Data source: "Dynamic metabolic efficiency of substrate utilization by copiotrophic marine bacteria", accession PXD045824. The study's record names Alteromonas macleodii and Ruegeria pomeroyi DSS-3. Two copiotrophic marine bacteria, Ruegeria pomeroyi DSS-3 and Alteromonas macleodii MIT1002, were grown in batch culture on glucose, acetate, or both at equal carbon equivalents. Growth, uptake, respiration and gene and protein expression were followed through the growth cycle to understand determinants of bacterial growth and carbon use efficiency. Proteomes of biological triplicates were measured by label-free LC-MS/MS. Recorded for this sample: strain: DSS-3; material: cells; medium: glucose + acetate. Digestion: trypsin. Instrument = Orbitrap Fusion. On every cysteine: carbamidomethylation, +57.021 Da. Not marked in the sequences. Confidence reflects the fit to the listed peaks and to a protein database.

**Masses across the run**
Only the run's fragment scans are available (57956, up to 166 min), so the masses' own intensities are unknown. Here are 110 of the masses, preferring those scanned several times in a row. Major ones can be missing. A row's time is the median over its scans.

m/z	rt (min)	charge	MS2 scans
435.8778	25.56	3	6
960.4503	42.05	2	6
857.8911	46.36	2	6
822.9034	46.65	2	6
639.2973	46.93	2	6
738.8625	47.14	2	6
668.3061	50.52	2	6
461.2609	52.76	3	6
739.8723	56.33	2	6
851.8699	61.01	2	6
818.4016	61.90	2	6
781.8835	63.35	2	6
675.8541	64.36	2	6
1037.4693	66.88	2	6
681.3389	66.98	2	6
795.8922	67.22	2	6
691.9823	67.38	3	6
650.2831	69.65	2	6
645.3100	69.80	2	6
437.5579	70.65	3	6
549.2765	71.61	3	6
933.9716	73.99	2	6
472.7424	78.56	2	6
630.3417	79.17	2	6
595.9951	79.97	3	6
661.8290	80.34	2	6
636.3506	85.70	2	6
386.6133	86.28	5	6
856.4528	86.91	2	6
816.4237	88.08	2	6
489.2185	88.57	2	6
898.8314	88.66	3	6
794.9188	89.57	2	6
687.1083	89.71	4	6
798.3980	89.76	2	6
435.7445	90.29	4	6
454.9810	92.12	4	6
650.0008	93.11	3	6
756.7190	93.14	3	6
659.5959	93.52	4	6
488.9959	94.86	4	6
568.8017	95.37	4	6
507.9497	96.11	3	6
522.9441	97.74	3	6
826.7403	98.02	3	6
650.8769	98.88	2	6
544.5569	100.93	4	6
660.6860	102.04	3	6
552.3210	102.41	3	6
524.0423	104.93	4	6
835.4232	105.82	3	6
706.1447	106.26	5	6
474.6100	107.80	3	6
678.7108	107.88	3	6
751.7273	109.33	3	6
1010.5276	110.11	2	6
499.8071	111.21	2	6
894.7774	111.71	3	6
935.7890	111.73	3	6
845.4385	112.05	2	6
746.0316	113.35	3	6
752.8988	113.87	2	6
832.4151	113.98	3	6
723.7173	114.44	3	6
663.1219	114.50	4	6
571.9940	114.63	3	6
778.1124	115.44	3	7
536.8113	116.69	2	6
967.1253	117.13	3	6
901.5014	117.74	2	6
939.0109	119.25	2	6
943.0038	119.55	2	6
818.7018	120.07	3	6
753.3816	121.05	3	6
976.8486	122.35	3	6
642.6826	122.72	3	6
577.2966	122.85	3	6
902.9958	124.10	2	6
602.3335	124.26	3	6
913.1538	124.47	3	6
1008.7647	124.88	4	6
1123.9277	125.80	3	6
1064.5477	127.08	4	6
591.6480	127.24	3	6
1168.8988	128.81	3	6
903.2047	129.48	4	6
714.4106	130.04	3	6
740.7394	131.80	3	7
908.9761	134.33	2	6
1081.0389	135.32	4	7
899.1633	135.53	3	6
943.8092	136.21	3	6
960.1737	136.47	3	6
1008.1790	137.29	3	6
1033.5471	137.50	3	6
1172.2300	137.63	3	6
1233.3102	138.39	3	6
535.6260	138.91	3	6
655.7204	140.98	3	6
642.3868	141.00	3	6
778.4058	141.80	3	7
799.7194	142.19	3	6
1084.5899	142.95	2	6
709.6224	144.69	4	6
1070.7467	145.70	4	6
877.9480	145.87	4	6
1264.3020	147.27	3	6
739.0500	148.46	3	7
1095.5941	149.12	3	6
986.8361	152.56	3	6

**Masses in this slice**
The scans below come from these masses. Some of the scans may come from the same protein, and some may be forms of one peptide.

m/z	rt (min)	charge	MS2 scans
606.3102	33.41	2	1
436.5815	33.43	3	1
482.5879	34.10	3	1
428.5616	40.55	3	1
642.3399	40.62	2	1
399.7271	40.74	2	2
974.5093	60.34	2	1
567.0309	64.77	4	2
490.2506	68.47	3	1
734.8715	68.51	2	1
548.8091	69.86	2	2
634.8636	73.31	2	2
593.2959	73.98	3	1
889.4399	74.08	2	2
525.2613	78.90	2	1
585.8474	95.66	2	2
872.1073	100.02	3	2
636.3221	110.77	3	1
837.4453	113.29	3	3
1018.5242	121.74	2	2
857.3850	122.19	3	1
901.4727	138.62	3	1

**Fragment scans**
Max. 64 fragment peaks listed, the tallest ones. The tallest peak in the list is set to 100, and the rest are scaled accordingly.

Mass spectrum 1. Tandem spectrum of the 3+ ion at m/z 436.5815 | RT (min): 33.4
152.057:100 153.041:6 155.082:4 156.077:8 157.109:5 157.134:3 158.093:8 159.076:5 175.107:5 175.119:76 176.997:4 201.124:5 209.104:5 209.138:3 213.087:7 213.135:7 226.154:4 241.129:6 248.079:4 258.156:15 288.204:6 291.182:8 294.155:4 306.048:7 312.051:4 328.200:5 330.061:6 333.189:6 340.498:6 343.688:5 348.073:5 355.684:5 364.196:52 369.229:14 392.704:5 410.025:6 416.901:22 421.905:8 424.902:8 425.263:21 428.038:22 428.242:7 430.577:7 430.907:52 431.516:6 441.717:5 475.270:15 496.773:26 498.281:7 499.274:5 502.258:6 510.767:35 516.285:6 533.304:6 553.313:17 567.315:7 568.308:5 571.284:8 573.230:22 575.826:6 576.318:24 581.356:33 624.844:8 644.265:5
Fragment assignments: 175.12 is y(1)+, 288.20 is y(2)+, 425.26 is y(3)+, 213.14 is y(3)++, 581.36 is y(5)+, 291.18 is y(5)++, 475.27 is y(8)++, 576.32 is y(10)++, 258.16 is b(2)+, 364.20 is b(6)++, 392.70 is b(7)++, 510.77 is b(9)++, 567.32 is b(10)++, 157.11 is y(1)-H2O+, 158.09 is y(1)-NH3+, 241.13 is b(2)-NH3+, 498.28 is b(4)-NH3+, 355.68 is b(6)-NH3++, 502.26 is b(9)-NH3++, 430.58 is precursor-H2O+++, 430.91 is precursor-NH3+++, 213.09 is PD internal, 294.16 is GVH internal
Possible peptides:
* RTTRPDGVHLR - 0.99
Source protein: ATPase AAA-type core domain-containing protein (SPO3323, Q5LN89)

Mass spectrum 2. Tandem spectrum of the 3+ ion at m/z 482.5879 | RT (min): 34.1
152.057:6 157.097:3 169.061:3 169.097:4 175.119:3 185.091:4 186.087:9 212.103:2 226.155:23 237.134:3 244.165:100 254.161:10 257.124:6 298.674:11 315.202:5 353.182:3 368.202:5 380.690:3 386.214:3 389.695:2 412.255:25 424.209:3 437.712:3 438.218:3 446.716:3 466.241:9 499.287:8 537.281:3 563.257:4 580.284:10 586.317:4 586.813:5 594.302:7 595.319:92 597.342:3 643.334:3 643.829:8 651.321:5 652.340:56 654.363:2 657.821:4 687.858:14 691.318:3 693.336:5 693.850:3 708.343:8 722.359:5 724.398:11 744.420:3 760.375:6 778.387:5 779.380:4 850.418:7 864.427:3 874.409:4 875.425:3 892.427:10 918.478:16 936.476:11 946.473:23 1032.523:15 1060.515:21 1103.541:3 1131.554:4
Fragment assignments: 244.17 is y(2)+, 315.20 is y(3)+, 412.26 is y(4)+, 499.29 is y(5)+, 298.67 is y(6)++, 724.40 is y(8)+, 936.48 is y(10)+, 595.32 is y(12)++, 652.34 is y(13)++, 687.86 is y(14)++, 257.12 is b(3)+, 722.36 is b(7)+, 850.42 is b(9)+, 1131.55 is b(12)+, 226.16 is y(2)-H2O+, 586.32 is y(12)-H2O++, 643.33 is y(13)-H2O++, 643.83 is y(13)-NH3++, 157.10 is PS-CO internal, 169.10 is PA internal, 185.09 is PS internal, 186.09 is AN internal, 212.10 is NP internal, 254.16 is PR internal, 353.18 is PSPA internal, 368.20 is NPR internal, 466.24 is PRPD internal, 537.28 is PRPDA internal, 594.30 is PRPDAG internal, 586.81 is y(12)-H2O++ iso1
Possible peptides:
* AANPRPDAGPSPAPK - 0.98
Source protein: Membrane protein, putative (SPOA0349, Q5LKN2)

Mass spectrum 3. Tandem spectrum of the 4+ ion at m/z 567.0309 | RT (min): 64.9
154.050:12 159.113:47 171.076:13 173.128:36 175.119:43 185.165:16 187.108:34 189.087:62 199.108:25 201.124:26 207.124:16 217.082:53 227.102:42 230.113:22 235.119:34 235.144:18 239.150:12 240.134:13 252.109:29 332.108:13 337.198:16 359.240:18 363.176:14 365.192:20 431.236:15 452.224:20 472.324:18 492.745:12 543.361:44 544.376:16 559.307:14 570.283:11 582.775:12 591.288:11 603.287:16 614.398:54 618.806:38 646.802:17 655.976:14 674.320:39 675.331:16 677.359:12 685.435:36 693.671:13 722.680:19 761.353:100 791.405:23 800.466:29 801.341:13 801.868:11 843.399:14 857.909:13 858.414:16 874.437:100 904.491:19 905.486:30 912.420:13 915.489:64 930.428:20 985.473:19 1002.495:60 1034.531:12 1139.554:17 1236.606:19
Fragment assignments: 175.12 is y(1)+, 431.24 is y(3)+, 674.32 is y(6)+, 761.35 is y(7)+, 874.44 is y(8)+, 1002.50 is y(9)+, 1139.55 is y(10)+, 570.28 is y(10)++, 1236.61 is y(11)+, 618.81 is y(11)++, 857.91 is y(15)++, 655.98 is y(18)+++, 693.67 is y(19)+++, 722.68 is y(20)+++, 187.11 is b(2)+, 985.47 is y(9)-NH3+, 492.75 is y(9)-H2O++, 159.11 is a(2)+, 252.11 is GGH internal, 363.18 is PHQ internal, 365.19 is LGGH internal, 858.41 is y(15)++ iso1
Possible peptides:
* VSLGGHIDSYPHQLSGGEQQR - 0.99
Source protein: Iron ABC transporter, ATP-binding protein, putative (SPO2689, Q5LQ07)
Looks chimeric with: SEDDAAALALR (2+), giving 217.08 is b(2)+, 332.11 is b(3)+, 359.24 is y(3)+, 472.32 is y(4)+, 543.36 is y(5)+, 614.40 is y(6)+, 685.44 is y(7)+, 800.47 is y(8)+, 915.49 is y(9)+

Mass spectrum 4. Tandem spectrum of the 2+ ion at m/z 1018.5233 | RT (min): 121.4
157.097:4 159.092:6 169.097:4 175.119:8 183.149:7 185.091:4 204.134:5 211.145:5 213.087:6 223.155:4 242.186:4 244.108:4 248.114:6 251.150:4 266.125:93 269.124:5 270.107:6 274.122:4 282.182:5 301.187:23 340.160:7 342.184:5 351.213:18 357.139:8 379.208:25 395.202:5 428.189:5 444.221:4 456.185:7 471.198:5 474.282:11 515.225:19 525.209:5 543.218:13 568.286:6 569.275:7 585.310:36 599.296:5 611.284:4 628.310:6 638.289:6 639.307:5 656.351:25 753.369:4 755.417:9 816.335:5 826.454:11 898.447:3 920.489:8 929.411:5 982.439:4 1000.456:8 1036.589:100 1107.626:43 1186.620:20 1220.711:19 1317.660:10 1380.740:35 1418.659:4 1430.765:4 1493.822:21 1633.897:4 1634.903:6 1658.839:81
Fragment assignments: 175.12 is y(1)+, 585.31 is y(6)+, 656.35 is y(7)+, 755.42 is y(8)+, 826.45 is y(9)+, 1036.59 is y(11)+, 1107.63 is y(12)+, 1220.71 is y(13)+, 1380.74 is y(14)+, 1493.82 is y(15)+, 185.09 is b(2)+, 357.14 is b(4)+, 543.22 is b(5)+, 816.34 is b(7)+, 929.41 is b(8)+, 1000.46 is b(9)+, 568.29 is y(6)-NH3+, 525.21 is b(5)-H2O+, 638.29 is b(6)-H2O+, 982.44 is b(9)-H2O+, 1658.84 is b(17)-H2O+, 157.10 is a(2)+, 515.23 is a(5)+, 169.10 is AP internal, 183.15 is PL-CO internal, 211.15 is PL internal, 213.09 is PD internal, 244.11 is GW internal, 270.11 is PDG internal, 274.12 is LC internal, 282.18 is LAP internal, 456.19 is PDGW internal, 569.28 is PDGWL internal, 159.09 is immonium W
Possible peptides:
* SPDGWLCLAPLAVAPGAQGR - 0.99
Source protein: Acetyltransferase, GNAT family (SPO0888, Q5LV14)
Looks chimeric with: AGHIPMLMPTLQSADLWR (2+), giving 266.13 is b(3)+, 379.21 is b(4)+, 474.28 is y(3)+, 1186.62 is y(10)+, 1317.66 is y(11)+

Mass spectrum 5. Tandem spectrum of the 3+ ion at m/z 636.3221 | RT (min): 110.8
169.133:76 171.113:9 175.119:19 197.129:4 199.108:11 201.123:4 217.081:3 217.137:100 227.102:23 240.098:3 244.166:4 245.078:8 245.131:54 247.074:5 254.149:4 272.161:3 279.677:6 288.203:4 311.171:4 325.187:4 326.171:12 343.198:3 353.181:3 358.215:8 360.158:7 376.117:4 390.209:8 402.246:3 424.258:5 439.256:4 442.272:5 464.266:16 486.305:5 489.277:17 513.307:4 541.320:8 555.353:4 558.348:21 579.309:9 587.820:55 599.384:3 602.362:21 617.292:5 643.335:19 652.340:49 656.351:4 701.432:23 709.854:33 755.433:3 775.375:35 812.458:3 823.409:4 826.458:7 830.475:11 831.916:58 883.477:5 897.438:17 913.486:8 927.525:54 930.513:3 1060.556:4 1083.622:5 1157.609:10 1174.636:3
Fragment assignments: 175.12 is y(1)+, 288.20 is y(2)+, 558.35 is y(4)+, 279.68 is y(4)++, 930.51 is y(8)+, 1174.64 is y(10)+, 587.82 is y(10)++, 652.34 is y(11)++, 709.85 is y(12)++, 775.38 is y(13)++, 831.92 is y(14)++, 897.44 is y(15)++, 245.13 is b(2)+, 358.22 is b(3)+, 541.32 is y(4)-NH3+, 656.35 is y(5)-NH3+, 826.46 is y(7)-NH3+, 913.49 is y(8)-NH3+, 1060.56 is y(9)-NH3+, 1157.61 is y(10)-NH3+, 579.31 is y(10)-NH3++, 643.34 is y(11)-H2O++, 823.41 is y(14)-NH3++, 217.14 is a(2)+, 199.11 is EP-CO internal, 217.08 is DE-CO internal, 227.10 is EP internal, 245.08 is DE internal, 247.07 is MD internal, 360.16 is LMD internal, 376.12 is MDE internal, 617.29 is PFSGLD internal
Possible peptides:
* IMLMDEPFSGLDNRLR - 0.99
Source protein: Iron ABC transporter, ATP-binding protein, putative (SPO2689, Q5LQ07)
Looks chimeric with: AVISALAEAGVPEVIVTNR (3+), giving 171.11 is b(2)+, 390.21 is y(3)+, 489.28 is y(4)+, 555.35 is b(6)+, 602.36 is y(5)+, 701.43 is y(6)+, 755.43 is b(8)+, 830.48 is y(7)+, 927.53 is y(8)+, 1083.62 is y(10)+

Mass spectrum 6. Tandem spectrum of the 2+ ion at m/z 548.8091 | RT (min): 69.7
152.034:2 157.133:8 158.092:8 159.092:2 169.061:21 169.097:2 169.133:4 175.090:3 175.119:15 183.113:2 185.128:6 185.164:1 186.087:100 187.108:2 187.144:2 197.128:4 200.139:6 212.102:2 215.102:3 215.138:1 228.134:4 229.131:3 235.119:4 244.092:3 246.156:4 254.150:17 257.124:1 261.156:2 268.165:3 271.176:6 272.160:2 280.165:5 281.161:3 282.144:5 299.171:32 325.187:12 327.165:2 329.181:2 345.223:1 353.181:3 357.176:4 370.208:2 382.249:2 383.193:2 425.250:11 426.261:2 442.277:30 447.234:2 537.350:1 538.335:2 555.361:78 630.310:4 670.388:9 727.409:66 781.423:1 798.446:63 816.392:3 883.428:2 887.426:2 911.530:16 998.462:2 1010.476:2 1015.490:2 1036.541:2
Fragment assignments: 175.12 is y(1)+, 246.16 is y(2)+, 345.22 is y(3)+, 442.28 is y(4)+, 555.36 is y(5)+, 670.39 is y(6)+, 727.41 is y(7)+, 798.45 is y(8)+, 911.53 is y(9)+, 186.09 is b(2)+, 299.17 is b(3)+, 370.21 is b(4)+, 229.13 is y(2)-NH3+, 425.25 is y(4)-NH3+, 538.34 is y(5)-NH3+, 781.42 is y(8)-NH3+, 169.06 is b(2)-NH3+, 281.16 is b(3)-H2O+, 282.14 is b(3)-NH3+, 353.18 is b(4)-NH3+, 158.09 is a(2)+, 271.18 is a(3)+, 157.13 is LA-CO internal, 169.13 is PV-CO internal, 185.13 is LA internal, 197.13 is PV internal, 200.14 is NL-CO internal, 228.13 is NL internal, 244.09 is AGD internal, 268.17 is PVA internal, 357.18 is LAGD internal, 383.19 is GDLP internal
Possible peptides:
* ANLAGDLPVAR - 0.99
Source protein: ATPase AAA-type core domain-containing protein (SPO3323, Q5LN89)

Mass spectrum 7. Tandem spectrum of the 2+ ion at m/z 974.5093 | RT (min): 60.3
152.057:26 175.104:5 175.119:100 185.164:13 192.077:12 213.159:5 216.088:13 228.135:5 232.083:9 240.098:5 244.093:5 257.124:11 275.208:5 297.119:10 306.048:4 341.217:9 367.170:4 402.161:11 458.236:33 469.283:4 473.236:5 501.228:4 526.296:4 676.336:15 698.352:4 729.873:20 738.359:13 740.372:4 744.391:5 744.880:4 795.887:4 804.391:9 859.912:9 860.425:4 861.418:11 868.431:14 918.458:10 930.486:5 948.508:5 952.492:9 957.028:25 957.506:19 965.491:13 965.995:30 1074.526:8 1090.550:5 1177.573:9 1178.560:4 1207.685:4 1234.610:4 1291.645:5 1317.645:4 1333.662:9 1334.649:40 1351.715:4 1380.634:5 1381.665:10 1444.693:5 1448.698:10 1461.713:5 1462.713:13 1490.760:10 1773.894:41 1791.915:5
Fragment assignments: 175.12 is y(1)+, 458.24 is y(4)+, 676.34 is y(11)++, 740.37 is y(13)++, 804.39 is y(14)++, 868.43 is y(15)++, 213.16 is b(2)+, 341.22 is b(3)+, 469.28 is b(4)+, 526.30 is b(5)+, 1334.65 is b(12)+, 1490.76 is b(13)+, 1773.89 is b(16)+, 698.35 is y(6)-NH3+, 860.43 is y(7)-H2O+, 861.42 is y(7)-NH3+, 1074.53 is y(9)-NH3+, 1333.66 is y(11)-H2O+, 1461.71 is y(13)-H2O+, 1462.71 is y(13)-NH3+, 795.89 is y(14)-NH3++, 859.91 is y(15)-NH3++, 1317.65 is b(12)-NH3+, 185.16 is a(2)+, 965.49 is precursor-H2O++, 966.00 is precursor-NH3++, 228.14 is VQ internal, 257.12 is QQ internal
Possible peptides:
* IVQQGAPYNVYTRPADR - 0.99
Source protein: Iron ABC transporter, ATP-binding protein, putative (SPO2689, Q5LQ07)

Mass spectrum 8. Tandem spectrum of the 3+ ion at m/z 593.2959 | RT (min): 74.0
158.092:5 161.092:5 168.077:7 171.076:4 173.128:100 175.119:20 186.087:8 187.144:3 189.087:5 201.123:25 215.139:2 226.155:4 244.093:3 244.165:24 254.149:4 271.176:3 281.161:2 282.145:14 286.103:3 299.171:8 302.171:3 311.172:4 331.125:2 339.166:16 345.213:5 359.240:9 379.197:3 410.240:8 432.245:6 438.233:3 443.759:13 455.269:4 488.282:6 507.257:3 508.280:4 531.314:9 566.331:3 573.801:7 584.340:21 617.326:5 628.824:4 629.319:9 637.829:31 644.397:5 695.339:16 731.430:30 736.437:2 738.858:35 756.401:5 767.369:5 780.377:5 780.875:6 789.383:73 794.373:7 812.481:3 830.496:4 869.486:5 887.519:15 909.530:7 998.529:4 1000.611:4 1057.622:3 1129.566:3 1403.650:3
Fragment assignments: 175.12 is y(1)+, 359.24 is y(3)+, 488.28 is y(4)+, 617.33 is y(5)+, 443.76 is y(7)++, 508.28 is y(8)++, 573.80 is y(9)++, 637.83 is y(10)++, 695.34 is y(11)++, 738.86 is y(12)++, 789.38 is y(13)++, 201.12 is b(2)+, 302.17 is b(3)+, 158.09 is y(1)-NH3+, 271.18 is y(2)-NH3+, 756.40 is y(6)-NH3+, 869.49 is y(7)-NH3+, 998.53 is y(8)-NH3+, 1129.57 is y(9)-NH3+, 628.82 is y(10)-H2O++, 629.32 is y(10)-NH3++, 780.38 is y(13)-H2O++, 780.88 is y(13)-NH3++, 173.13 is a(2)+, 161.09 is TS-CO internal, 171.08 is TS-H2O internal, 187.14 is LT-CO internal, 189.09 is TS internal, 215.14 is LT internal, 244.09 is DQ internal, 331.13 is SDQ internal
Possible peptides:
* SLTSDQMELREEAIR - 0.99
Source protein: ATPase AAA-type core domain-containing protein (SPO3323, Q5LN89)
Looks chimeric with: QGLGVSIVSTPK (2+), giving 186.09 is b(2)+, 244.17 is y(2)+, 299.17 is b(3)+, 345.21 is y(3)+, 432.25 is y(4)+, 531.31 is y(5)+, 644.40 is y(6)+, 731.43 is y(7)+, 830.50 is y(8)+, 887.52 is y(9)+, 1057.62 is y(11)+

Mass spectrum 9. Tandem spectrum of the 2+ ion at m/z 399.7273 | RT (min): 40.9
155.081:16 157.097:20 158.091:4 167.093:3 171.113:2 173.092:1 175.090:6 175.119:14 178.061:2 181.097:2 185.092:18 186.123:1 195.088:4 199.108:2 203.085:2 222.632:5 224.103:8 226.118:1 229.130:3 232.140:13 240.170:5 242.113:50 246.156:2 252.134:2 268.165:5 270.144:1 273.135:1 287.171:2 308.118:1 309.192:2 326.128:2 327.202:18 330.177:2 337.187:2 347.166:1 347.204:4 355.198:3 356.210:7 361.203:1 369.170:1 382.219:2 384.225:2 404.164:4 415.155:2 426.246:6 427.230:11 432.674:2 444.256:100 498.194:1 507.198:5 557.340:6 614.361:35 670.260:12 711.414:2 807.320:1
Fragment assignments: 175.12 is y(1)+, 246.16 is y(2)+, 347.20 is y(3)+, 444.26 is y(4)+, 222.63 is y(4)++, 557.34 is y(5)+, 614.36 is y(6)+, 711.41 is y(7)+, 356.21 is y(7)++, 185.09 is b(2)+, 242.11 is b(3)+, 355.20 is b(4)+, 158.09 is y(1)-NH3+, 229.13 is y(2)-NH3+, 330.18 is y(3)-NH3+, 426.25 is y(4)-H2O+, 427.23 is y(4)-NH3+, 224.10 is b(3)-H2O+, 337.19 is b(4)-H2O+, 157.10 is a(2)+, 327.20 is a(4)+, 155.08 is PG internal, 171.11 is GI internal, 173.09 is TA internal, 181.10 is PT-H2O internal, 199.11 is PT internal, 252.13 is PTA-H2O internal, 268.17 is PGI internal, 270.14 is PTA internal
Possible peptides:
* SPGIPTAR - 0.99
Source protein: ATPase AAA-type core domain-containing protein (SPO3323, Q5LN89)

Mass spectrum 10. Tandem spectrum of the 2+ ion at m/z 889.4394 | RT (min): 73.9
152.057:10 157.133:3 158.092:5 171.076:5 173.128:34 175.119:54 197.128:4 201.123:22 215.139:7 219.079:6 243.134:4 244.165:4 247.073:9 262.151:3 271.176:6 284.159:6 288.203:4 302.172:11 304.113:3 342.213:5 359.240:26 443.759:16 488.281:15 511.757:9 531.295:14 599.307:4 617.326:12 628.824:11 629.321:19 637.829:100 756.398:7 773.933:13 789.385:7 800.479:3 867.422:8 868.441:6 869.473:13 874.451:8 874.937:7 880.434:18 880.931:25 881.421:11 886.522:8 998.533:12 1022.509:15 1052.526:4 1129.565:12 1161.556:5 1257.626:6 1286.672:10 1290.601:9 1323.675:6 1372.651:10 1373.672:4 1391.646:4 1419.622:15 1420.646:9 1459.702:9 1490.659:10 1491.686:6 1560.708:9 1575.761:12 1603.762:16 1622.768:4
Same neutral mass as scan 8, at another charge and at about the same time. Recurring here: that scan's b(3)+, y(1)+, y(3)+, y(4)+, y(5)+, y(7)++, y(10)++ and y(13)++.
Fragment assignments: 175.12 is y(1)+, 288.20 is y(2)+, 359.24 is y(3)+, 488.28 is y(4)+, 617.33 is y(5)+, 443.76 is y(7)++, 637.83 is y(10)++, 789.39 is y(13)++, 201.12 is b(2)+, 302.17 is b(3)+, 1161.56 is b(10)+, 1290.60 is b(11)+, 1603.76 is b(14)+, 158.09 is y(1)-NH3+, 271.18 is y(2)-NH3+, 342.21 is y(3)-NH3+, 756.40 is y(6)-NH3+, 998.53 is y(8)-NH3+, 1129.57 is y(9)-NH3+, 1257.63 is y(10)-NH3+, 628.82 is y(10)-H2O++, 629.32 is y(10)-NH3++, 1372.65 is y(11)-NH3+, 284.16 is b(3)-H2O+, 173.13 is a(2)+, 1575.76 is a(14)+, 880.43 is precursor-H2O++, 880.93 is precursor-NH3++, 197.13 is LT-H2O internal, 215.14 is LT internal, 243.13 is EL internal, 304.11 is TSD internal
Possible peptides:
* SLTSDQMELREEAIR - 0.99
Source protein: ATPase AAA-type core domain-containing protein (SPO3323, Q5LN89)

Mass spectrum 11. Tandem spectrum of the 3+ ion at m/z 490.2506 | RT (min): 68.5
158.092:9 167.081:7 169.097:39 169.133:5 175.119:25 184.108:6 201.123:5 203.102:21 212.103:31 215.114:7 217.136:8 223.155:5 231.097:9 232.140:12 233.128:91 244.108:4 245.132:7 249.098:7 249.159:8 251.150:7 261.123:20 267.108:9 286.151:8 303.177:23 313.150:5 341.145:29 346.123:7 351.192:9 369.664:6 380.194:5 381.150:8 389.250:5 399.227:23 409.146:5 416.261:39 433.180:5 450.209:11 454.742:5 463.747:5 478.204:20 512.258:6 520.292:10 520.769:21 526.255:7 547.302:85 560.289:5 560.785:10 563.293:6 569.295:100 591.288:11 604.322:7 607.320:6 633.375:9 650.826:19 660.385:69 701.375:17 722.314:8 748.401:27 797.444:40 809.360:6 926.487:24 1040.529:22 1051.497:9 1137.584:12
Fragment assignments: 175.12 is y(1)+, 232.14 is y(2)+, 303.18 is y(3)+, 416.26 is y(4)+, 547.30 is y(5)+, 660.39 is y(6)+, 797.44 is y(7)+, 399.23 is y(7)++, 926.49 is y(8)+, 463.75 is y(8)++, 1040.53 is y(9)+, 520.77 is y(9)++, 1137.58 is y(10)+, 569.30 is y(10)++, 650.83 is y(11)++, 169.10 is b(2)+, 809.36 is b(7)+, 158.09 is y(1)-NH3+, 215.11 is y(2)-NH3+, 286.15 is y(3)-NH3+, 454.74 is y(8)-H2O++, 512.26 is y(9)-NH3++, 560.29 is y(10)-H2O++, 560.79 is y(10)-NH3++, 184.11 is PN-CO internal, 212.10 is PN internal, 217.14 is LM-CO internal, 223.16 is HL-CO internal, 233.13 is PY-CO internal, 245.13 is LM internal, 249.10 is EH-H2O internal, 251.15 is HL internal, 261.12 is PY internal, 267.11 is EH internal, 341.15 is PNE internal, 380.19 is EHL internal, 381.15 is NEH internal, 478.20 is PNEH internal, 591.29 is PNEHL internal
Possible peptides:
* APYPNEHLMLAGR - 0.99
Source protein: Acetyltransferase, GNAT family (SPO0888, Q5LV14)

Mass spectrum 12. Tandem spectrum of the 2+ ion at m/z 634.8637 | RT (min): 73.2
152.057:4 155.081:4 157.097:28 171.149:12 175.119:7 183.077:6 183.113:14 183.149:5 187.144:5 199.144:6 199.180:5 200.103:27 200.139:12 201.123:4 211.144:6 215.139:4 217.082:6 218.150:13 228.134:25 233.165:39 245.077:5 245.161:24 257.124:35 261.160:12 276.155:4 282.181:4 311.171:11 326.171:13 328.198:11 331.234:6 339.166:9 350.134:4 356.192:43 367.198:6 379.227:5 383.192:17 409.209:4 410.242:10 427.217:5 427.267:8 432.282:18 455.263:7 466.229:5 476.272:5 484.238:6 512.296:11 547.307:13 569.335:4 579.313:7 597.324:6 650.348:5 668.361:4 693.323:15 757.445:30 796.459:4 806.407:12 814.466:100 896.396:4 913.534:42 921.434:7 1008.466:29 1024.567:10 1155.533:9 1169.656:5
Fragment assignments: 218.15 is y(2)+, 331.23 is y(3)+, 432.28 is y(4)+, 547.31 is y(5)+, 757.45 is y(7)+, 379.23 is y(7)++, 814.47 is y(8)+, 913.53 is y(9)+, 1169.66 is y(12)+, 157.10 is b(2)+, 228.13 is b(3)+, 356.19 is b(4)+, 455.26 is b(5)+, 201.12 is y(2)-NH3+, 796.46 is y(8)-H2O+, 1024.57 is y(10)-NH3+, 512.30 is y(10)-H2O++, 339.17 is b(4)-NH3+, 200.14 is a(3)+, 328.20 is a(4)+, 427.27 is a(5)+, 155.08 is GP internal, 183.15 is PL-CO internal, 187.14 is TI-CO internal, 200.10 is AQ internal, 211.14 is PL internal, 215.14 is TI internal, 217.08 is DT internal, 257.12 is GAQ internal, 326.17 is PLD internal, 383.19 is GPLD internal, 427.22 is PLDT internal
Possible peptides:
* VGAQVGPLDTIAK - 0.99
Source protein: ATPase AAA-type core domain-containing protein (SPO3323, Q5LN89)
Looks chimeric with: IFSDLGCTVEK (2+), giving 261.16 is b(2)+, 276.16 is y(2)+, 476.27 is y(4)+, 693.32 is y(6)+, 806.41 is y(7)+, 921.43 is y(8)+, 1008.47 is y(9)+, 1155.53 is y(10)+

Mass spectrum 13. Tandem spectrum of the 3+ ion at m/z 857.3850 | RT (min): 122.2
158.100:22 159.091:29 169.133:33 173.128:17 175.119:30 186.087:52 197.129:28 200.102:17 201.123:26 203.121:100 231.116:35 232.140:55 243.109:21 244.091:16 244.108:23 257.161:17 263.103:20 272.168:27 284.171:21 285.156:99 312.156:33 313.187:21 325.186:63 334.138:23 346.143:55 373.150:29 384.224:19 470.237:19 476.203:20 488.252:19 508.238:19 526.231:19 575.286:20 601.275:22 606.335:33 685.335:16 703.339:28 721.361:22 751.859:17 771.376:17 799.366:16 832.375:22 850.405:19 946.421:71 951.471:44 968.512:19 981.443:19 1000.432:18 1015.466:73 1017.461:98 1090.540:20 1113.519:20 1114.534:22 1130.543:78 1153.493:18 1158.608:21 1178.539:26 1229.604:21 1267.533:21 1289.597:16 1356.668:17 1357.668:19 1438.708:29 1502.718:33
Fragment assignments: none
Possible peptides: no peptide assigned
Seems to contain ions of: MVDFAGWEMPVQYPMGIM[+15.9949]GEHK (3+), giving 231.12 is b(2)+, 284.17 is y(2)+, 346.14 is b(3)+, 470.24 is y(4)+, 1015.47 is y(9)+, 1178.54 is y(10)+, 1502.72 is y(13)+

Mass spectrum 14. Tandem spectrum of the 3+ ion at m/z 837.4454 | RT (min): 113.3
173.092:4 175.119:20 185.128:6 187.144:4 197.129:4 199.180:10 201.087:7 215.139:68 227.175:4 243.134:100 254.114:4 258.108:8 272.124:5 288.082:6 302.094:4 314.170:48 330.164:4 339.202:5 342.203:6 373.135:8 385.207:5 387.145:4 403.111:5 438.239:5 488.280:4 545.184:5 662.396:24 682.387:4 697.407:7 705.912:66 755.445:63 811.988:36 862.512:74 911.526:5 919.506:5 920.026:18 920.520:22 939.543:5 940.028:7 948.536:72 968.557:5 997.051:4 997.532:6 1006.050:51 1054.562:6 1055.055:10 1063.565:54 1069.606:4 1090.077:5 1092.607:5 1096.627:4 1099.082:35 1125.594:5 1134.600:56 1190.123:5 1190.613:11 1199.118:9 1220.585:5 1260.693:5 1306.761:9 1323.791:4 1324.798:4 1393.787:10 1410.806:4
Fragment assignments: 175.12 is y(1)+, 1323.79 is y(12)+, 662.40 is y(12)++, 1410.81 is y(13)+, 705.91 is y(13)++, 755.45 is y(14)++, 811.99 is y(15)++, 862.51 is y(16)++, 920.03 is y(17)++, 948.54 is y(18)++, 1006.05 is y(19)++, 1063.57 is y(20)++, 1099.08 is y(21)++, 1134.60 is y(22)++, 1199.12 is y(23)++, 243.13 is b(2)+, 314.17 is b(3)+, 385.21 is b(4)+, 697.41 is y(6)-NH3+, 968.56 is y(9)-NH3+, 1096.63 is y(10)-NH3+, 1306.76 is y(12)-NH3+, 1393.79 is y(13)-NH3+, 940.03 is y(18)-NH3++, 997.05 is y(19)-H2O++, 997.53 is y(19)-NH3++, 1054.56 is y(20)-H2O++, 1055.06 is y(20)-NH3++, 1090.08 is y(21)-H2O++, 1125.59 is y(22)-H2O++, 1190.12 is y(23)-H2O++, 1190.61 is y(23)-NH3++, 215.14 is a(2)+, 173.09 is AT internal, 185.13 is AI internal, 201.09 is EA internal, 254.11 is EAA-H2O internal, 258.11 is AAD internal, 272.12 is EAA internal, 288.08 is DDG internal, 330.16 is DTL internal, 339.20 is PLQ internal, 373.14 is AADD internal, 403.11 is DDGD internal, 920.52 is y(17)++ iso1, 1324.80 is y(12)+ iso1
Possible peptides:
* IEAADDGDTLVSPLQATVAQAIRR - 0.99
Source protein: ATPase AAA-type core domain-containing protein (SPO3323, Q5LN89)

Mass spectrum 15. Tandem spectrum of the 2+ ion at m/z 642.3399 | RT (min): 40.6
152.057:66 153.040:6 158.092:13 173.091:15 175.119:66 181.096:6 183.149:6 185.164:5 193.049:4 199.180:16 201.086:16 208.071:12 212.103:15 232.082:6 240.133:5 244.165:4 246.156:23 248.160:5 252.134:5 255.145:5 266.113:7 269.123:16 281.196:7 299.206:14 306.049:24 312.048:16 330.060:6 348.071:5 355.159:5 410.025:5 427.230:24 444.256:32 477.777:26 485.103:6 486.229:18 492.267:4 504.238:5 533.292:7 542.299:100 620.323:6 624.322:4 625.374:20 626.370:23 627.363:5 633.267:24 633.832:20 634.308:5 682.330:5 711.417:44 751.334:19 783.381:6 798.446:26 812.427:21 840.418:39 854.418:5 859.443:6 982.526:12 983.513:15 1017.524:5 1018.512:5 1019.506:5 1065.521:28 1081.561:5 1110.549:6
Relative to scan 9, the neutral mass is about 485.23 Da heavier. Shared peaks include that scan's y(1)+, y(2)+, y(4)+ and y(7)+. Moved by the same mass: scan 9's b(4)+ to 840.42 (b(8)+ here).
Fragment assignments: 175.12 is y(1)+, 246.16 is y(2)+, 444.26 is y(4)+, 711.42 is y(7)+, 798.45 is y(8)+, 477.78 is y(9)++, 542.30 is y(10)++, 201.09 is b(2)+, 486.23 is b(4)+, 840.42 is b(8)+, 158.09 is y(1)-NH3+, 427.23 is y(4)-NH3+, 533.29 is y(10)-H2O++, 173.09 is a(2)+, 812.43 is a(8)+, 633.83 is precursor-NH3++
Possible peptides:
* AEERSPGIPTAR - 0.99
Source protein: ATPase AAA-type core domain-containing protein (SPO3323, Q5LN89)

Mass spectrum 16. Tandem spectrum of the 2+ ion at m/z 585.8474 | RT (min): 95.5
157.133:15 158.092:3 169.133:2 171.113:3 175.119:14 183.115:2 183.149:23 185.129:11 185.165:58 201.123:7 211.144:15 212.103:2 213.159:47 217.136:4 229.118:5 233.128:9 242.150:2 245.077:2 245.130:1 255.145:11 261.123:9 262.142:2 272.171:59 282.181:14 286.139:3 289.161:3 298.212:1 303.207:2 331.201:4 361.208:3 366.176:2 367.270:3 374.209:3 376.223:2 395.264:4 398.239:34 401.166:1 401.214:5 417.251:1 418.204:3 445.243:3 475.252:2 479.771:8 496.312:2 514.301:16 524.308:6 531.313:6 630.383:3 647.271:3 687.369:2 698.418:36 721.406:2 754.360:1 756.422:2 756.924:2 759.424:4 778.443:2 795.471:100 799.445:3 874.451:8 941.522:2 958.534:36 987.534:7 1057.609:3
Fragment assignments: 175.12 is y(1)+, 272.17 is y(2)+, 401.21 is y(3)+, 514.30 is y(4)+, 698.42 is y(6)+, 795.47 is y(7)+, 398.24 is y(7)++, 958.53 is y(8)+, 479.77 is y(8)++, 1057.61 is y(9)+, 213.16 is b(2)+, 376.22 is b(3)+, 158.09 is y(1)-NH3+, 255.15 is y(2)-NH3+, 778.44 is y(7)-NH3+, 185.17 is a(2)+, 157.13 is LA-CO internal, 183.15 is PL-CO internal, 185.13 is LA internal, 211.14 is PL internal, 233.13 is YP-CO internal, 261.12 is YP internal, 282.18 is PLA internal, 298.21 is LAL internal, 374.21 is YPL internal, 395.26 is PLAL internal, 445.24 is YPLA internal, 524.31 is PLALE internal
Possible peptides:
* LVYPLALEPR - 0.99
Source protein: Acetyltransferase, GNAT family (SPO0888, Q5LV14)

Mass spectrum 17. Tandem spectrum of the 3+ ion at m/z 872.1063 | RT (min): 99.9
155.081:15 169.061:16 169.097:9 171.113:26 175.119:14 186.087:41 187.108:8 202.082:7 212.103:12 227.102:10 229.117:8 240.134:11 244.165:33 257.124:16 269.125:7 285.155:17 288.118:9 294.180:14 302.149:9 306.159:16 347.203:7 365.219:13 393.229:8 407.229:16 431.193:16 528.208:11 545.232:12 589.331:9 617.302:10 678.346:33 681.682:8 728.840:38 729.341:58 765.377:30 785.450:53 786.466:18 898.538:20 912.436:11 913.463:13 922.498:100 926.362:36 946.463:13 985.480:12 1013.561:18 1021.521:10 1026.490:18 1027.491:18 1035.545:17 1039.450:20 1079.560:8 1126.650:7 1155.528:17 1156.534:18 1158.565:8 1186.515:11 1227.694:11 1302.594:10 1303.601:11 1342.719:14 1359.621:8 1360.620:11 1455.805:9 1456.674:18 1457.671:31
Fragment assignments: 175.12 is y(1)+, 347.20 is y(3)+, 589.33 is y(5)+, 785.45 is y(7)+, 393.23 is y(7)++, 898.54 is y(8)+, 1013.56 is y(9)+, 1126.65 is y(10)+, 1227.69 is y(11)+, 1342.72 is y(12)+, 1455.81 is y(13)+, 922.50 is y(17)++, 1035.55 is y(19)++, 186.09 is b(2)+, 257.12 is b(3)+, 545.23 is b(6)+, 169.06 is b(2)-NH3+, 528.21 is b(6)-NH3+, 617.30 is PPGHLD internal
Possible peptides:
* GQASNSPEPPGHLDTLDLPVIETAR - 0.99
Source protein: Glycosyl transferase, group 1 family protein (SPO0854, Q5LV48)
Looks chimeric with: AVNPGFENFSPSEAFK (2+), giving 171.11 is b(2)+, 285.16 is b(3)+, 294.18 is y(2)+, 365.22 is y(3)+, 678.35 is y(6)+, 765.38 is y(7)+, 1026.49 is y(9)+, 1155.53 is y(10)+, 1302.59 is y(11)+, 1359.62 is y(12)+, 1456.67 is y(13)+

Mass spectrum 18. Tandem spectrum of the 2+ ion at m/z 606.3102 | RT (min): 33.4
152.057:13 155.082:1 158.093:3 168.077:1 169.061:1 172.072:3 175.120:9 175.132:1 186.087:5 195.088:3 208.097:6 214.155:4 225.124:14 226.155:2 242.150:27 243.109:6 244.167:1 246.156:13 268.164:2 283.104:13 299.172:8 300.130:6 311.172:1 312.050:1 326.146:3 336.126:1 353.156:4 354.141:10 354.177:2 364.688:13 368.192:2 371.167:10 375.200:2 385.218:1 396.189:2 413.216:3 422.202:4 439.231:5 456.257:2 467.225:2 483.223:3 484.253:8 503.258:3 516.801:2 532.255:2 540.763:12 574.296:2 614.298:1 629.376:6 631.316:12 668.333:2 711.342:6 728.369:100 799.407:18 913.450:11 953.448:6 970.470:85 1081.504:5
Fragment assignments: 175.12 is y(1)+, 246.16 is y(2)+, 375.20 is y(3)+, 503.26 is y(4)+, 574.30 is y(5)+, 631.32 is y(6)+, 728.37 is y(7)+, 364.69 is y(7)++, 799.41 is y(8)+, 913.45 is y(9)+, 970.47 is y(10)+, 242.15 is b(2)+, 299.17 is b(3)+, 413.22 is b(4)+, 484.25 is b(5)+, 158.09 is y(1)-NH3+, 711.34 is y(7)-NH3+, 953.45 is y(10)-NH3+, 1081.50 is y(11)-NH3+, 540.76 is y(11)-H2O++, 225.12 is b(2)-NH3+, 396.19 is b(4)-NH3+, 467.23 is b(5)-NH3+, 214.16 is a(2)+, 385.22 is a(4)+, 456.26 is a(5)+, 155.08 is PG internal, 172.07 is GN internal, 186.09 is QG internal, 243.11 is GNA internal, 300.13 is QGN internal, 354.18 is PGAQ internal, 371.17 is QGNA internal, 483.22 is PGAQE internal
Possible peptides:
* IQGNAPGAQEAR - 0.99
Source protein: Lipoprotein, putative (SPO2137, Q5LRJ0)

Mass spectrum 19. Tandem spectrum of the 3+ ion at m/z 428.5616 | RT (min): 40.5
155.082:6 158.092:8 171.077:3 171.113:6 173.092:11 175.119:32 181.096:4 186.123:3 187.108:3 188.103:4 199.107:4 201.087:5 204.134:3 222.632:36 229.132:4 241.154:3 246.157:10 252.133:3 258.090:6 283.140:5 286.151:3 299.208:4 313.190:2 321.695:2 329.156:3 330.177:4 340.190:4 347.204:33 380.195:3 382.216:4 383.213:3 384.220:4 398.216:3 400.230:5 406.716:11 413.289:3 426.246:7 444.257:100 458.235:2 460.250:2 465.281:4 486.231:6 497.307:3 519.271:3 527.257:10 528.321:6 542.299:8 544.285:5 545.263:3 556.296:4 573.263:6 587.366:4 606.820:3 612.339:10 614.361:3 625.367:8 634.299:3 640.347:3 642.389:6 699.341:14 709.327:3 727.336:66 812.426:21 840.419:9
The same neutral mass as scan 15, at another charge and at about the same time. Shared peaks include scan 15's b(2)+, b(4)+, b(8)+, y(1)+, y(2)+, y(4)+ and y(10)++.
Fragment assignments: 175.12 is y(1)+, 246.16 is y(2)+, 347.20 is y(3)+, 444.26 is y(4)+, 222.63 is y(4)++, 614.36 is y(6)+, 542.30 is y(10)++, 606.82 is y(11)++, 201.09 is b(2)+, 486.23 is b(4)+, 573.26 is b(5)+, 727.34 is b(7)+, 840.42 is b(8)+, 158.09 is y(1)-NH3+, 229.13 is y(2)-NH3+, 330.18 is y(3)-NH3+, 426.25 is y(4)-H2O+, 709.33 is b(7)-H2O+, 173.09 is a(2)+, 458.24 is a(4)+, 699.34 is a(7)+, 812.43 is a(8)+, 155.08 is PG internal, 171.11 is GI internal, 181.10 is PT-H2O internal, 199.11 is PT internal, 286.15 is ER internal, 398.22 is RSPG internal
Possible peptides:
* AEERSPGIPTAR - 0.99
Source protein: ATPase AAA-type core domain-containing protein (SPO3323, Q5LN89)

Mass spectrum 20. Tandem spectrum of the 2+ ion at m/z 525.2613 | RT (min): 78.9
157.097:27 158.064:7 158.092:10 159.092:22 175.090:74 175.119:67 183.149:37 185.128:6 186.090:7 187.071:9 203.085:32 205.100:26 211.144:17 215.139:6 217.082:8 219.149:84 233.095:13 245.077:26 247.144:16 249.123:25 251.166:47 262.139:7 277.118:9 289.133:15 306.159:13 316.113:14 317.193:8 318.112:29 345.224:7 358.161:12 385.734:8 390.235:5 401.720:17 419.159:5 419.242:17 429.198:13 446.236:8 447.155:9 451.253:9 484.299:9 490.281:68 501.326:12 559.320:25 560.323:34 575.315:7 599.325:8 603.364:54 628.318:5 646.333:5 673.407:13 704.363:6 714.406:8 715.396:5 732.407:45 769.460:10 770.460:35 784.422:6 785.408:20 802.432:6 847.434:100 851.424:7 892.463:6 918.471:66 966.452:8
Fragment assignments: 175.12 is y(1)+, 306.16 is y(2)+, 419.24 is y(3)+, 490.28 is y(4)+, 603.36 is y(5)+, 732.41 is y(6)+, 847.43 is y(7)+, 918.47 is y(8)+, 203.09 is b(2)+, 318.11 is b(3)+, 447.16 is b(4)+, 158.09 is y(1)-NH3+, 289.13 is y(2)-NH3+, 175.09 is a(2)+, 419.16 is a(4)+, 185.13 is IA internal, 187.07 is AD internal, 217.08 is DE-CO internal, 245.08 is DE internal, 316.11 is ADE internal, 358.16 is DEI internal, 429.20 is ADEI internal
Possible peptides:
* MADEIALMR - 0.99
Source protein: Iron ABC transporter, ATP-binding protein, putative (SPO2689, Q5LQ07)
Looks chimeric with: FVTMEDFENAKDK (3+), giving 247.14 is b(2)+, 262.14 is y(2)+, 390.24 is y(3)+, 575.32 is y(5)+, 851.42 is y(7)+, 966.45 is y(8)+

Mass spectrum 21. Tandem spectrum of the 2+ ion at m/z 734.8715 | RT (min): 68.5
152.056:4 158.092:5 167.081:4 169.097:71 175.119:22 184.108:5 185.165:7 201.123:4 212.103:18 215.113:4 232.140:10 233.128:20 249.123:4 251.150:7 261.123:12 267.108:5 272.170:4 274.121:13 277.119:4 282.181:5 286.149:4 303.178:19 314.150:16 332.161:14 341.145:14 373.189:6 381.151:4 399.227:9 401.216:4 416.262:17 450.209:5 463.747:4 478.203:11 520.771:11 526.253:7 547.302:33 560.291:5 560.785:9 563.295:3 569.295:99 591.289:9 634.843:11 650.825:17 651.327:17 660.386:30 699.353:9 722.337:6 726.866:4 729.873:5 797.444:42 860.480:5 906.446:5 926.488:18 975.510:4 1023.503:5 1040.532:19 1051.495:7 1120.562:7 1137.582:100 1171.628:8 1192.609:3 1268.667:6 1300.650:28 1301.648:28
Same neutral mass as scan 11, in a different charge state and at about the same time. Recurring here: scan 11's y(7)++, y(8)+, y(8)++, y(9)+, y(9)++, y(10)+, y(10)++ and y(11)++.
Fragment assignments: 175.12 is y(1)+, 232.14 is y(2)+, 303.18 is y(3)+, 416.26 is y(4)+, 547.30 is y(5)+, 660.39 is y(6)+, 797.44 is y(7)+, 399.23 is y(7)++, 926.49 is y(8)+, 463.75 is y(8)++, 1040.53 is y(9)+, 520.77 is y(9)++, 1137.58 is y(10)+, 569.30 is y(10)++, 1300.65 is y(11)+, 650.83 is y(11)++, 699.35 is y(12)++, 169.10 is b(2)+, 332.16 is b(3)+, 158.09 is y(1)-NH3+, 215.11 is y(2)-NH3+, 286.15 is y(3)-NH3+, 1023.50 is y(9)-NH3+, 1120.56 is y(10)-NH3+, 560.29 is y(10)-H2O++, 560.79 is y(10)-NH3++, 314.15 is b(3)-H2O+, 184.11 is PN-CO internal, 212.10 is PN internal, 233.13 is PY-CO internal, 251.15 is HL internal, 261.12 is PY internal, 267.11 is EH internal, 341.15 is PNE internal, 373.19 is MLAG internal, 381.15 is NEH internal, 478.20 is PNEH internal, 591.29 is PNEHL internal, 651.33 is y(11)++ iso1, 1301.65 is y(11)+ iso1
Possible peptides:
* APYPNEHLMLAGR - 0.99
Source protein: Acetyltransferase, GNAT family (SPO0888, Q5LV14)

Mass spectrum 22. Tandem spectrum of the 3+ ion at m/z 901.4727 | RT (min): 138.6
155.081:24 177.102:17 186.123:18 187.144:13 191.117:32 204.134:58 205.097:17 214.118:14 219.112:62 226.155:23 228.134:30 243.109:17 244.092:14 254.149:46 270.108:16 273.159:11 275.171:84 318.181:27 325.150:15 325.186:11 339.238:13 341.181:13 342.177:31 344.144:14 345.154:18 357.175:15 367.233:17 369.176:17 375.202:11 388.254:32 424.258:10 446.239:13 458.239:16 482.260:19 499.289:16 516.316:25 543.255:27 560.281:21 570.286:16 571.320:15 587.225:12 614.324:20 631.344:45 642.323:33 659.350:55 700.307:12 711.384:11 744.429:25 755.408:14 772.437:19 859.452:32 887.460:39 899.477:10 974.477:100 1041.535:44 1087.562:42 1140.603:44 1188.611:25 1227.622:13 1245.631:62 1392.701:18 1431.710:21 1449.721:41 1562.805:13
Fragment assignments: 204.13 is y(2)+, 275.17 is y(3)+, 388.25 is y(4)+, 516.32 is y(5)+, 631.34 is y(6)+, 744.43 is y(7)+, 859.45 is y(8)+, 974.48 is y(9)+, 1087.56 is y(10)+, 1188.61 is y(11)+, 1245.63 is y(12)+, 1392.70 is y(13)+, 1449.72 is y(14)+, 1562.81 is y(15)+, 219.11 is b(2)+, 318.18 is b(3)+, 446.24 is b(4)+, 560.28 is b(5)+, 659.35 is b(6)+, 772.44 is b(7)+, 887.46 is b(8)+, 1041.54 is b(10)+, 1140.60 is b(11)+, 186.12 is y(2)-H2O+, 499.29 is y(5)-NH3+, 1227.62 is y(12)-H2O+, 1431.71 is y(14)-H2O+, 899.48 is y(18)-H2O++, 543.26 is b(5)-NH3+, 642.32 is b(6)-NH3+, 755.41 is b(7)-NH3+, 191.12 is a(2)+, 155.08 is PG internal, 177.10 is GF-CO internal, 205.10 is GF internal, 214.12 is NV internal, 228.13 is VQ internal, 243.11 is QN internal, 244.09 is DQ internal, 254.15 is PGV internal, 270.11 is DPG internal, 342.18 is VQN internal, 344.14 is IDD internal, 357.18 is IDQ internal, 367.23 is PGVI internal, 369.18 is DPGV internal, 375.20 is FVQ internal, 424.26 is PGVIG internal, 571.32 is PGVIGF internal
Possible peptides:
* AFVQNVLDPGVIGFGTIDDIDQIAGK - 0.99
Source protein: ATPase AAA-type core domain-containing protein (SPO3323, Q5LN89)

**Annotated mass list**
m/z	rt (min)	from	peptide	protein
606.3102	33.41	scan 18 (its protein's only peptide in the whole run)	IQGNAPGAQEAR	Lipoprotein, putative (Q5LRJ0) (rests on one peptide)
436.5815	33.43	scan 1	RTTRPDGVHLR	ATPase AAA-type core domain-containing protein (Q5LN89)
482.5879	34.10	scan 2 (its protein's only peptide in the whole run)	AANPRPDAGPSPAPK	Membrane protein, putative (Q5LKN2) (rests on one peptide)
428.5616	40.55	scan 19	AEERSPGIPTAR	ATPase AAA-type core domain-containing protein (Q5LN89)
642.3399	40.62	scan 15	AEERSPGIPTAR	ATPase AAA-type core domain-containing protein (Q5LN89)
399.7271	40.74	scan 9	SPGIPTAR	ATPase AAA-type core domain-containing protein (Q5LN89)
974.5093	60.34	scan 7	IVQQGAPYNVYTRPADR	Iron ABC transporter, ATP-binding protein, putative (Q5LQ07)
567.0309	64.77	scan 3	VSLGGHIDSYPHQLSGGEQQR	Iron ABC transporter, ATP-binding protein, putative (Q5LQ07)
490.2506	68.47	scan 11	APYPNEHLMLAGR	Acetyltransferase, GNAT family (Q5LV14)
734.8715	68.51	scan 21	APYPNEHLMLAGR	Acetyltransferase, GNAT family (Q5LV14)
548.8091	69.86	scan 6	ANLAGDLPVAR	ATPase AAA-type core domain-containing protein (Q5LN89)
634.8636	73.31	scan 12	VGAQVGPLDTIAK	ATPase AAA-type core domain-containing protein (Q5LN89)
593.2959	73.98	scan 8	SLTSDQMELREEAIR	ATPase AAA-type core domain-containing protein (Q5LN89)
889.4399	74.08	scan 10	SLTSDQMELREEAIR	ATPase AAA-type core domain-containing protein (Q5LN89)
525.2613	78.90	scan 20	MADEIALMR	Iron ABC transporter, ATP-binding protein, putative (Q5LQ07)
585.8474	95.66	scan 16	LVYPLALEPR	Acetyltransferase, GNAT family (Q5LV14)
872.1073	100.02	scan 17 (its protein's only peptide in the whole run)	GQASNSPEPPGHLDTLDLPVIETAR	Glycosyl transferase, group 1 family protein (Q5LV48) (rests on one peptide)
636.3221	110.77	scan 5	IMLMDEPFSGLDNRLR	Iron ABC transporter, ATP-binding protein, putative (Q5LQ07)
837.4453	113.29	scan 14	IEAADDGDTLVSPLQATVAQAIRR	ATPase AAA-type core domain-containing protein (Q5LN89)
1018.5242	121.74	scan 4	SPDGWLCLAPLAVAPGAQGR	Acetyltransferase, GNAT family (Q5LV14)
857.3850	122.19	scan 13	unknown	-
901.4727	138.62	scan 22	AFVQNVLDPGVIGFGTIDDIDQIAGK	ATPase AAA-type core domain-containing protein (Q5LN89)

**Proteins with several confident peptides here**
- Scans 1, 6, 8, 9, 10, 12, 14, 15, 19 and 22: 8 peptides of ATPase AAA-type core domain-containing protein (SPO3323, Q5LN89). These scans cover residues 2-16, 44-55, 68-78, 81-104, 128-138, 372-397 and 517-529 of its 645 residues.
- Scans 3, 5, 7 and 20: 4 peptides of Iron ABC transporter, ATP-binding protein, putative (SPO2689, Q5LQ07). These scans cover residues 128-148, 161-176, 207-215 and 219-235 of its 365 residues.
- Scans 4, 11, 16 and 21: 3 peptides of Acetyltransferase, GNAT family (SPO0888, Q5LV14). These scans cover residues 62-81, 126-138 and 147-156 of its 156 residues.